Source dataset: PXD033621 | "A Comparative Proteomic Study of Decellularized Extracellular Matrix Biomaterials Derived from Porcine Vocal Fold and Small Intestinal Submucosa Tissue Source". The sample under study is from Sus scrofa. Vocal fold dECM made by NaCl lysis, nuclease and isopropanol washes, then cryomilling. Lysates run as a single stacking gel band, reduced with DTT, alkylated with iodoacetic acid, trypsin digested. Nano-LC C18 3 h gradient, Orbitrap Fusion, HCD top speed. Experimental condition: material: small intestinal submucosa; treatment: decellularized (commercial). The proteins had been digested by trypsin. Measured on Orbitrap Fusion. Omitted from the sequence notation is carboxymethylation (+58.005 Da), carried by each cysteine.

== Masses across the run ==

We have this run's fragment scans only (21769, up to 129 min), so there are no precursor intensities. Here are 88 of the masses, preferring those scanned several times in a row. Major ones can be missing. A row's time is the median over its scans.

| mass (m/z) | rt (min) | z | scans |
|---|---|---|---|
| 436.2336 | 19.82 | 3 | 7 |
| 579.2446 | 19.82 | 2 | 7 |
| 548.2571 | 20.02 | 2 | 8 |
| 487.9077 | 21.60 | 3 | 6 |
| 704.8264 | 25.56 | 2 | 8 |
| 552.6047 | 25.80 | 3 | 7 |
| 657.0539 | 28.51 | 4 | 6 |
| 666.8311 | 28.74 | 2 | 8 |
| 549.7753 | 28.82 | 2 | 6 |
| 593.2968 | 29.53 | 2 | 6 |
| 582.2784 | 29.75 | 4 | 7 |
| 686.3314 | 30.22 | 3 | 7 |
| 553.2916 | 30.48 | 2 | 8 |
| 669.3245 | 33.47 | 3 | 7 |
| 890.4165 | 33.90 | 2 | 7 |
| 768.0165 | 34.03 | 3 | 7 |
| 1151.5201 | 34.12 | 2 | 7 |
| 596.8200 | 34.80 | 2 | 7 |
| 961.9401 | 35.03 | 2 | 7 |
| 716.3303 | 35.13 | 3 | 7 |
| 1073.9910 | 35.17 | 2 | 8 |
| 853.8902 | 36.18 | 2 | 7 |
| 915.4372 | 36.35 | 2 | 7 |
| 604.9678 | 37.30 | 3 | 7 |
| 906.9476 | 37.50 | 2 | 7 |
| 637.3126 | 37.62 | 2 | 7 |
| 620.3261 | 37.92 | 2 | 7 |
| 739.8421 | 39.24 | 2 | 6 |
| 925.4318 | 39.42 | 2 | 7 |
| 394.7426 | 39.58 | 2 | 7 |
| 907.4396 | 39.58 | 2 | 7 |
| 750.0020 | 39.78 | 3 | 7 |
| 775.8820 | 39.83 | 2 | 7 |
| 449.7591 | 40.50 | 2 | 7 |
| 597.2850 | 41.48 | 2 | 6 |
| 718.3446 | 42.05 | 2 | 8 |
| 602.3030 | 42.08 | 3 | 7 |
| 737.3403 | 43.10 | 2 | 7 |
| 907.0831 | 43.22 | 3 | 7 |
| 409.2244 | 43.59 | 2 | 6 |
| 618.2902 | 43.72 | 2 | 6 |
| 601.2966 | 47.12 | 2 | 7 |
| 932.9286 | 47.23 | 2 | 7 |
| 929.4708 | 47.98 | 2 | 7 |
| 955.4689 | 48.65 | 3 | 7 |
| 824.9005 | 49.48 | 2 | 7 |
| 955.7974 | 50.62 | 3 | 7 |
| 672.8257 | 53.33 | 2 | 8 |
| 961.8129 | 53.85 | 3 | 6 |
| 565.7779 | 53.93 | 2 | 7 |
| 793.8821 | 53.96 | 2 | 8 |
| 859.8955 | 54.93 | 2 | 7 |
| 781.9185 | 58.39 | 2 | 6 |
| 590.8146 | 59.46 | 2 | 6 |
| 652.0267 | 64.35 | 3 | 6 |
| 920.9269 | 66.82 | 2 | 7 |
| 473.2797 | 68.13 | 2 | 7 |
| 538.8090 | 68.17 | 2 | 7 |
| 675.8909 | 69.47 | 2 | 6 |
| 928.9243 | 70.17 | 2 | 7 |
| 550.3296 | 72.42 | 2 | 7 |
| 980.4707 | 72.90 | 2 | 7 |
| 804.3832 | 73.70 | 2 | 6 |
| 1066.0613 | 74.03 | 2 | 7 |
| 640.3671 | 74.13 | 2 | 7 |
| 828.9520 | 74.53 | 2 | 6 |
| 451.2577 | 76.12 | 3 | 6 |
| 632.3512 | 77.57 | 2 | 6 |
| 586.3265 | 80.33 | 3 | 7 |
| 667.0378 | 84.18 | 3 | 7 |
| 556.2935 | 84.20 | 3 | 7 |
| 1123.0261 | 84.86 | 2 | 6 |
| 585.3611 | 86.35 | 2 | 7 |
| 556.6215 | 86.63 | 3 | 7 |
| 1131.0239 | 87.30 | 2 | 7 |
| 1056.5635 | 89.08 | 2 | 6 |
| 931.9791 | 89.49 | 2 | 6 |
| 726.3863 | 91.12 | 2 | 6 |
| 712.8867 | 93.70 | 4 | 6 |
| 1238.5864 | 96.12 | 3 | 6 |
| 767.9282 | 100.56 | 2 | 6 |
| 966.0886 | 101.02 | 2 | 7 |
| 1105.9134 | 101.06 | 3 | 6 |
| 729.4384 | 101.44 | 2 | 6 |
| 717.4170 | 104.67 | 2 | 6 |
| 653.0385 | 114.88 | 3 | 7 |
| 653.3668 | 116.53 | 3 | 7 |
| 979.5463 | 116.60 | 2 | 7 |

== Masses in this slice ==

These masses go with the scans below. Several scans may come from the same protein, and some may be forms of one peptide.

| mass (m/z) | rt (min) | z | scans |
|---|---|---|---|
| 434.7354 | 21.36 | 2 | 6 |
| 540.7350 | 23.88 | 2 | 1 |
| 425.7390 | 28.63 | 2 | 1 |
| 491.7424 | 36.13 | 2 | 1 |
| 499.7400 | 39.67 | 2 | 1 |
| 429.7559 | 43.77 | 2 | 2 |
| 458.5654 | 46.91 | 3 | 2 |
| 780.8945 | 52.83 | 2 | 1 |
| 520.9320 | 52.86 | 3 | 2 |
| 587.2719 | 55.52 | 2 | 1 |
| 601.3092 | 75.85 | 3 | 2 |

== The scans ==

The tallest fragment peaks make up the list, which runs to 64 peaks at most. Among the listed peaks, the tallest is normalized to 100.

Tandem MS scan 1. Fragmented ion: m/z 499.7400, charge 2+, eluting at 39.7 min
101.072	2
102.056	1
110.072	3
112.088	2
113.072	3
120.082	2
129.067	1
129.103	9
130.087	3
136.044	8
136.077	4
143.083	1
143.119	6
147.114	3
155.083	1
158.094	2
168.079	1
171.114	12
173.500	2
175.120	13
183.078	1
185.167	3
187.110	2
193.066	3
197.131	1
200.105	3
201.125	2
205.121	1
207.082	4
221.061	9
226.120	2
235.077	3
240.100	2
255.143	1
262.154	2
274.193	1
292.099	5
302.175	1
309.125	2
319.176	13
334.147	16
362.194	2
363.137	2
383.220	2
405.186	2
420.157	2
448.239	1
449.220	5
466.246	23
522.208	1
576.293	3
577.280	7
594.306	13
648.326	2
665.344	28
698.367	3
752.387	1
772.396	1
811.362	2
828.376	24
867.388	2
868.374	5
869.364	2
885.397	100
Peak labels:
  101.072 Imm-Q
  112.088 Imm-R-NH3
  120.082 Imm-F
  143.119 a2
  158.094 y1-NH3
  171.114 b2
  175.120 y1
  193.066 internal GM[Dioxidation]-CO
  200.105 internal AQ
  207.082 internal M[Dioxidation]A-CO
  221.061 internal GM[Dioxidation]
  235.077 internal M[Dioxidation]A
  262.154 y2
  292.099 internal GM[Dioxidation]A
  319.176 y3
  334.147 b3
  363.137 internal M[Dioxidation]AQ
  405.186 b4
  420.157 internal GM[Dioxidation]AQ
  448.239 y4-H2O
  449.220 y4-NH3
  466.246 y4
  576.293 y5-H2O
  577.280 y5-NH3
  594.306 y5
  665.344 y6
  828.376 y7
  867.388 y8-H2O
  868.374 y8-NH3
  885.397 y8
Putative peptide: IGM[Dioxidation]AQFGSR (confidence 90%)

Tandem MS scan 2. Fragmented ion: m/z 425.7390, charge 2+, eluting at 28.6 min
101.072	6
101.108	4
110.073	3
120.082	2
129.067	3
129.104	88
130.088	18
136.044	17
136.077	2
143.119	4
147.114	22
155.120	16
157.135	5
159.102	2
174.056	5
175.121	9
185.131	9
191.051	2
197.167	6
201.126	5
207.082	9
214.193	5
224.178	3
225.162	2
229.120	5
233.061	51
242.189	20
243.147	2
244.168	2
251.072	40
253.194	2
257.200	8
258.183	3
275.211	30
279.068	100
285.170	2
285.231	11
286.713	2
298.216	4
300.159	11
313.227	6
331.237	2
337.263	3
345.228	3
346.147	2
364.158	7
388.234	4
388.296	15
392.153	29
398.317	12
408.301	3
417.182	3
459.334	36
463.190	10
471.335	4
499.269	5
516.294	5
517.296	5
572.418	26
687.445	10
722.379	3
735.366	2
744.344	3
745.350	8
Peak labels:
  101.108 Imm-K
  129.104 y1-H2O
  130.088 y1-NH3
  136.044 a1
  147.114 y1
  157.135 internal LA-CO
  185.131 internal LA
  201.126 internal DL-CO
  214.193 internal LK-CO
  229.120 internal DL
  242.189 internal LK
  251.072 a2
  257.200 y2-H2O
  258.183 y2-NH3
  275.211 y2
  279.068 b2
  286.713 y5²⁺
  298.216 internal LAL
  300.159 internal DLA
  313.227 internal ALK
  364.158 a3
  388.296 y3
  392.153 b3
  459.334 y4
  463.190 b4
  572.418 y5
  687.445 y6
Putative peptide: M[Dioxidation]DLALKK (confidence 90%)

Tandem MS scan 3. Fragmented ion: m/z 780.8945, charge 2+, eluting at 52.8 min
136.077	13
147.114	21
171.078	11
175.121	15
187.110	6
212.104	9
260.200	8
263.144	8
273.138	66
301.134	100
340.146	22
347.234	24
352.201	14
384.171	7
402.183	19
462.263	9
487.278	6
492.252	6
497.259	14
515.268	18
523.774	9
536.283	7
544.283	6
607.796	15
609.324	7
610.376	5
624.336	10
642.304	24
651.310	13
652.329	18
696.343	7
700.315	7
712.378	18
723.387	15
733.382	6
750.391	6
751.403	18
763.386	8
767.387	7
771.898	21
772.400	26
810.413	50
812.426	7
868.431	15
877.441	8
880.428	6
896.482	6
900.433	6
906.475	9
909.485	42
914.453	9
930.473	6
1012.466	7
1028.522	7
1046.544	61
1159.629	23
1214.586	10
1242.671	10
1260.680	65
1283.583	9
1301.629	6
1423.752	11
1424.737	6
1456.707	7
Peak labels:
  136.077 Imm-Y
  147.114 y1
  187.110 internal VS
  260.200 y2
  273.138 a2
  301.134 b2
  347.234 y3
  352.201 internal TIH
  384.171 b3-H2O
  402.183 b3
  462.263 y4
  487.278 a4
  497.259 b4-H2O
  515.268 b4
  523.774 y9²⁺
  607.796 b10²⁺
  624.336 a5
  642.304 b11-H2O²⁺
  651.310 b11²⁺
  652.329 b5
  712.378 y12²⁺
  723.387 y6
  733.382 b6-H2O
  751.403 b6
  771.898 parent-H2O²⁺
  772.400 parent-NH3²⁺
  810.413 y7
  909.485 y8
  1028.522 y9-H2O
  1046.544 y9
  1159.629 y10
  1214.586 b10
  1242.671 y11-H2O
  1260.680 y11
  1423.752 y12
Putative peptide: HYTIHVSNFDSLK (confidence 99%)

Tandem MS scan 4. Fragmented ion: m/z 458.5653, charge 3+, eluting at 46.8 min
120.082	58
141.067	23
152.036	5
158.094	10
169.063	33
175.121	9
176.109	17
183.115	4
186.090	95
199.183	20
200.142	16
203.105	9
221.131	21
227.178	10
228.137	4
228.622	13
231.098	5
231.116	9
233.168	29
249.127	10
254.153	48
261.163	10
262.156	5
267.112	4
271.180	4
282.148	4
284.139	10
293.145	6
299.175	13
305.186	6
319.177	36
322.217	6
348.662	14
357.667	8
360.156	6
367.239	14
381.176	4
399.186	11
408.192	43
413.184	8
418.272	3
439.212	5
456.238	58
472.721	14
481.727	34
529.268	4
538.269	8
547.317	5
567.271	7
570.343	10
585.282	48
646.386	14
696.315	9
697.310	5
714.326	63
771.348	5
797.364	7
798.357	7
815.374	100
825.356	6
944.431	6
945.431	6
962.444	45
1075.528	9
Peak labels:
  120.082 Imm-F
  158.094 a2
  169.063 b2-NH3
  175.121 y1
  186.090 b2
  199.183 internal IL-CO
  200.142 internal NI-CO
  221.131 internal FT-CO
  227.178 internal IL
  228.137 internal NI
  228.622 y4²⁺
  231.116 internal FT-H2O
  233.168 internal LF-CO
  249.127 internal FT
  261.163 internal LF
  262.156 y2
  267.112 internal EH
  271.180 a3
  282.148 b3-NH3
  284.139 y5-H2O²⁺
  293.145 y5²⁺
  299.175 b3
  319.177 y3
  348.662 y6-H2O²⁺
  357.667 y6²⁺
  399.186 y7-H2O²⁺
  408.192 y7²⁺
  439.212 y4-NH3
  456.238 y4
  472.721 y8-H2O²⁺
  481.727 y8²⁺
  529.268 y9-H2O²⁺
  538.269 y9²⁺
  567.271 y5-H2O
  585.282 y5
  696.315 y6-H2O
  714.326 y6
  797.364 y7-H2O
  815.374 y7
  944.431 y8-H2O
  945.431 y8-H2O isotope
  962.444 y8
  1075.528 y9
Putative peptide: ANILFTEEHGSR (confidence 99%)

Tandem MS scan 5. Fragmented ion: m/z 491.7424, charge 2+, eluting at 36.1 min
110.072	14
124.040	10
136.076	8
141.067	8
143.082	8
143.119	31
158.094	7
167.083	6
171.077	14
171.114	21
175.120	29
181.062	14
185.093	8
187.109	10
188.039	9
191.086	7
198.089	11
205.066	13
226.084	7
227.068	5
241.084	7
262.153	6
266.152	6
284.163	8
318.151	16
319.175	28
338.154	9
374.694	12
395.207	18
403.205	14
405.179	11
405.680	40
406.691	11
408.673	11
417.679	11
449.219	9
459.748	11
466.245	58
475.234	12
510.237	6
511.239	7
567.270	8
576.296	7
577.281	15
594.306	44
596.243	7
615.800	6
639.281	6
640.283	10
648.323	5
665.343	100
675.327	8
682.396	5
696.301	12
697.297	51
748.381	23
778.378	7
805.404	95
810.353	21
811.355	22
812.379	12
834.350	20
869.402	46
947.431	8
Relative to scan 1, this peptide measures about 16.00 Da lighter. The peaks in common include scan 1's b2, y1, y2, y3, y4, y5 and y6. Shifted by that mass: that scan's b3 to 318.151, y7 to 812.379, y8 to 869.402.
Peak labels:
  143.119 a2
  158.094 y1-NH3
  171.114 b2
  175.120 y1
  205.066 internal GM[Oxidation]
  262.153 y2
  318.151 b3
  319.175 y3
  374.694 y7-CH4SO²⁺
  406.691 y7²⁺
  449.219 y4-NH3
  459.748 parent-CH4SO²⁺
  466.245 y4
  576.296 y5-H2O
  577.281 y5-NH3
  594.306 y5
  648.323 y6-NH3
  665.343 y6
  748.381 y7-CH4SO
  805.404 y8-CH4SO
  812.379 y7
  869.402 y8
Putative peptide: IGM[Oxidation]AQFGSR (confidence 99%)

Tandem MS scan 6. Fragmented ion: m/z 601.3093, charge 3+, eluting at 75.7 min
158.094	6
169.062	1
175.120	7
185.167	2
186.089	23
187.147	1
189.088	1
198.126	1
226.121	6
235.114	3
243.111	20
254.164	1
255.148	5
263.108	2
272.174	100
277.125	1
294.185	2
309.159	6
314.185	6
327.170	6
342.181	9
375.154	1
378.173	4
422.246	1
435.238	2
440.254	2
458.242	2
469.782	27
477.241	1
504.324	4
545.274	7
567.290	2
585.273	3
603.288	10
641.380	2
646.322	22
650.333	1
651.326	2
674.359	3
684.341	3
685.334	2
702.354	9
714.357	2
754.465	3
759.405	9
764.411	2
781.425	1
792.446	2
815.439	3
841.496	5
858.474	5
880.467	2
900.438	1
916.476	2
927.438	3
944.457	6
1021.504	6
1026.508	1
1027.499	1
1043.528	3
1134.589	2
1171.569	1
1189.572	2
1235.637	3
Peak labels:
  158.094 a2
  169.062 b2-NH3
  175.120 y1
  186.089 b2
  189.088 internal TS
  198.126 internal PQ-CO
  226.121 internal PQ
  235.114 internal M[Dioxidation]V-CO
  243.111 b3
  254.164 y2-H2O
  255.148 y2-NH3
  263.108 internal M[Dioxidation]V
  272.174 y2
  277.125 internal LM[Dioxidation]
  309.159 internal PQT-H2O
  314.185 a4
  327.170 internal PQT
  342.181 b4
  375.154 internal TSAD
  378.173 internal TLM[Dioxidation]
  440.254 internal PQTL
  458.242 y4
  477.241 internal TLM[Dioxidation]V
  545.274 y5
  567.290 b6
  603.288 internal PQTLM[Dioxidation]
  646.322 y6
  650.333 b7-H2O
  702.354 internal PQTLM[Dioxidation]V
  759.405 y7
  781.425 b8
  858.474 y8
  927.438 b9-NH3
  944.457 b9
  1021.504 y9
  1026.508 b10-NH3
  1043.528 b10
  1134.589 y10
  1235.637 y11
Putative peptide: NAGVPQTLM[Dioxidation]VITSADPR (confidence 90%)

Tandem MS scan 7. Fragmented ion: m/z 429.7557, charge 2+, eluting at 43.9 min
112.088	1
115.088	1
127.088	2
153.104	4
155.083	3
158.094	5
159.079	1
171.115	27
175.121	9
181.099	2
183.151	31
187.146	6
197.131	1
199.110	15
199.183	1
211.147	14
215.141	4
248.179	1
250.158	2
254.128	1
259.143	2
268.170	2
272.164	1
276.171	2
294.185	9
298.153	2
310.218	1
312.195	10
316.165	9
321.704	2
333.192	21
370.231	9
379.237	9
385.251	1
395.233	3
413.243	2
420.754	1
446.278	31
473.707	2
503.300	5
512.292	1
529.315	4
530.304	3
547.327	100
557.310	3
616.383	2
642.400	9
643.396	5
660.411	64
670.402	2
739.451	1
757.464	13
Peak labels:
  112.088 Imm-R-NH3
  158.094 y1-NH3
  159.079 internal GT
  171.115 a2
  175.121 y1
  181.099 b2-H2O
  183.151 internal PL-CO
  187.146 internal LT-CO
  197.131 internal LT-H2O
  199.110 b2
  211.147 internal PL
  215.141 internal LT
  259.143 y2-NH3
  272.164 internal TIG
  276.171 y2
  294.185 b3-H2O
  312.195 b3
  316.165 y3-NH3
  321.704 y6-H2O²⁺
  333.192 y3
  370.231 y7-H2O²⁺
  379.237 y7²⁺
  385.251 a4
  395.233 b4-H2O
  413.243 b4
  420.754 parent-H2O²⁺
  446.278 y4
  529.315 y5-H2O
  530.304 y5-NH3
  547.327 y5
  642.400 y6-H2O
  660.411 y6
  739.451 y7-H2O
  757.464 y7
Putative peptide: TPLTIGTR (confidence 99%)

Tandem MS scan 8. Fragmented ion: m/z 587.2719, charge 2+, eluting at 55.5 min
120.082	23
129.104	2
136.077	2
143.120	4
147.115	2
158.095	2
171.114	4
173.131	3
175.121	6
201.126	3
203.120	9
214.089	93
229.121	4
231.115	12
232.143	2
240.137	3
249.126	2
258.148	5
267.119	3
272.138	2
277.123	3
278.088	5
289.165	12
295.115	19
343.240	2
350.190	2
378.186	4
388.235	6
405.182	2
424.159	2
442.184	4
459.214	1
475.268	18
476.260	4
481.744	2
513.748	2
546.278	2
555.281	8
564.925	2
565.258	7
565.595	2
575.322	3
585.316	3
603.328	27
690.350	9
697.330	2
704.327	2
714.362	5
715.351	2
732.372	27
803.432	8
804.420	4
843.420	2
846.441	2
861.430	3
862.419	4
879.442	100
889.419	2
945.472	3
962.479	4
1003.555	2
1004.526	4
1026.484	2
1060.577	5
Peak labels:
  120.082 Imm-F
  158.095 y1-NH3
  175.121 y1
  231.115 b2-CH4SO
  232.143 y2
  249.126 internal FE-CO
  267.119 a2
  272.138 y3-NH3
  277.123 internal FE
  289.165 y3
  295.115 b2
  378.186 b3-CH4SO
  388.235 y4
  405.182 internal FEQ
  424.159 internal M[Oxidation]FE
  442.184 b3
  475.268 y5
  481.744 y9-CH4SO²⁺
  513.748 y9²⁺
  555.281 parent-CH4SO²⁺
  585.316 y6-H2O
  603.328 y6
  714.362 y7-H2O
  715.351 y7-NH3
  732.372 y7
  861.430 y8-H2O
  862.419 y8-NH3
  879.442 y8
  962.479 y9-CH4SO
  1026.484 y9
Putative peptide: FM[Oxidation]FEQSVGGR (confidence 99%)

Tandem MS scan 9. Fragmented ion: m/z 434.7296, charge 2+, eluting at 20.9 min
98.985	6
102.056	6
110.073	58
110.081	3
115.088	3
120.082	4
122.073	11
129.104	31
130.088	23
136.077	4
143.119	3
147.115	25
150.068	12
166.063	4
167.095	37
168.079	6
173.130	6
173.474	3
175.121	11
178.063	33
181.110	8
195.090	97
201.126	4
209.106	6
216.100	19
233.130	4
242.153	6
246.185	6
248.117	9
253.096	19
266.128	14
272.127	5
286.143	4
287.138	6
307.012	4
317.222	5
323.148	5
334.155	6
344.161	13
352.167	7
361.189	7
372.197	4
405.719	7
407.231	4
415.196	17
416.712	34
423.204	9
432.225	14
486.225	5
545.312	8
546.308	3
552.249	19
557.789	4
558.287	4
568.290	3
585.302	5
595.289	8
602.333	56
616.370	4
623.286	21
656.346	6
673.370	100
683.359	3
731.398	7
Peak labels:
  102.056 Imm-E
  110.073 Imm-H
  129.104 y1-H2O
  130.088 y1-NH3
  147.115 y1
  246.185 y2
  253.096 b2
  272.127 internal AEA
  286.143 internal DVA
  317.222 y3
  334.155 b3-H2O
  352.167 b3
  423.204 b4
  552.249 b5
  595.289 a6
  616.370 y6
  623.286 b6
  731.398 y7
Putative peptide: HDVAEAVK (confidence 99%)

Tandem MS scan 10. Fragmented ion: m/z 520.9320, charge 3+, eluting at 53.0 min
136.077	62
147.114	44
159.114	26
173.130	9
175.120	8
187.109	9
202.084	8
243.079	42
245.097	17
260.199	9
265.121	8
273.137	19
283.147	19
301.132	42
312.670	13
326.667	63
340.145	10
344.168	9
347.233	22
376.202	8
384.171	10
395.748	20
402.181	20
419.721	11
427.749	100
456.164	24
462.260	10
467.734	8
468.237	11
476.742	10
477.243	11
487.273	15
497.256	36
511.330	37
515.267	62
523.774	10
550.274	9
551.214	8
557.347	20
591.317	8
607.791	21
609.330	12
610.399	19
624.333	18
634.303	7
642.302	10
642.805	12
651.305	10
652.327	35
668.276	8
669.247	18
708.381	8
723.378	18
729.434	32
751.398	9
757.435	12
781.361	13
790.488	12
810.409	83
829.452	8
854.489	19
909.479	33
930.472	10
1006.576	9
Same neutral mass as scan 3, in a different charge state and at about the same time. Recurring here: that scan's y1, y2, y3, y4, y6, y7, y8 and y9²⁺.
Peak labels:
  136.077 Imm-Y
  147.114 y1
  159.114 internal VS-CO
  187.109 internal VS
  202.084 internal SN
  260.199 y2
  265.121 internal YT
  273.137 a2
  301.132 b2
  326.667 b5²⁺
  347.233 y3
  376.202 b6²⁺
  384.171 b3-H2O
  402.181 b3
  419.721 b7²⁺
  462.260 y4
  467.734 b8-H2O²⁺
  476.742 b8²⁺
  477.243 b8²⁺ isotope
  487.273 a4
  497.256 b4-H2O
  515.267 b4
  523.774 y9²⁺
  550.274 b9²⁺
  591.317 y5-H2O
  607.791 b10²⁺
  609.330 y5
  624.333 a5
  642.302 b11-H2O²⁺
  642.805 b11-H2O²⁺ isotope
  651.305 b11²⁺
  652.327 b5
  723.378 y6
  751.398 b6
  810.409 y7
  909.479 y8
Putative peptide: HYTIHVSNFDSLK (confidence 99%)

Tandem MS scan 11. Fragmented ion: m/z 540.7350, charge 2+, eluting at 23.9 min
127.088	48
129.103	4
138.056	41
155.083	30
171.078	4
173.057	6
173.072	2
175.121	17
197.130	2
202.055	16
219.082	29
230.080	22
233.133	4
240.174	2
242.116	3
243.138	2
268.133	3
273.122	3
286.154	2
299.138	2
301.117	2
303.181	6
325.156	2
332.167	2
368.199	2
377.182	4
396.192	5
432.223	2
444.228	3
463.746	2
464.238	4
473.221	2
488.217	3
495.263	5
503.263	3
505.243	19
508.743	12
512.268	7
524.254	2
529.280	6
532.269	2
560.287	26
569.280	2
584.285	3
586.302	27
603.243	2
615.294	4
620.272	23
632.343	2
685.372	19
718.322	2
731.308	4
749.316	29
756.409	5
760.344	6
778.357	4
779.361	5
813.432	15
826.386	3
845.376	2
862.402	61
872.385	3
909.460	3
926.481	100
Peak labels:
  155.083 b2-CH4SO
  175.121 y1
  219.082 b2
  273.122 y2-NH3
  332.167 b3
  377.182 y3
  488.217 y4-NH3
  505.243 y4
  508.743 parent-CH4SO²⁺
  603.243 y5-NH3
  620.272 y5
  731.308 y6-H2O
  749.316 y6
  845.376 y7-NH3
  862.402 y7
Putative peptide: AM[Oxidation]LEDQSDR (confidence 99%)

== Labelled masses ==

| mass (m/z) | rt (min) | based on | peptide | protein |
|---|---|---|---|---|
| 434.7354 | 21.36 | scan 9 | HDVAEAVK | COL6A5 |
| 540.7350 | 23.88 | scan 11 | AM[Oxidation]LEDQSDR | COL6A5 |
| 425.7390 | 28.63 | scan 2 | M[Dioxidation]DLALKK | COL6A5 |
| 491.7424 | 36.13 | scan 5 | IGM[Oxidation]AQFGSR | COL6A5 |
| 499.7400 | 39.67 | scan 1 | IGM[Dioxidation]AQFGSR | COL6A5 |
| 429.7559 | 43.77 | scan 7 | TPLTIGTR | COL6A5 |
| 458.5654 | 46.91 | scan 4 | ANILFTEEHGSR | COL6A5 |
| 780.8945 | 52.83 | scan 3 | HYTIHVSNFDSLK | COL6A5 |
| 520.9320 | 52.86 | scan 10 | HYTIHVSNFDSLK | COL6A5 |
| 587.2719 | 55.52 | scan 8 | FM[Oxidation]FEQSVGGR | COL6A5 |
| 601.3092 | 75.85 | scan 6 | NAGVPQTLM[Dioxidation]VITSADPR | COL6A5 |

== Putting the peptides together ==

- Scans 1, 2, 3, 4, 5, 6, 7, 8, 9, 10 and 11: 9 peptides of Collagen alpha-5(VI) chain (COL6A5, A0A8D1H7U8). These scans cover residues 893-904, 962-974, 1037-1045, 1077-1083, 1086-1095, 1097-1121, 1311-1319 and 1354-1361 of its 2593 residues.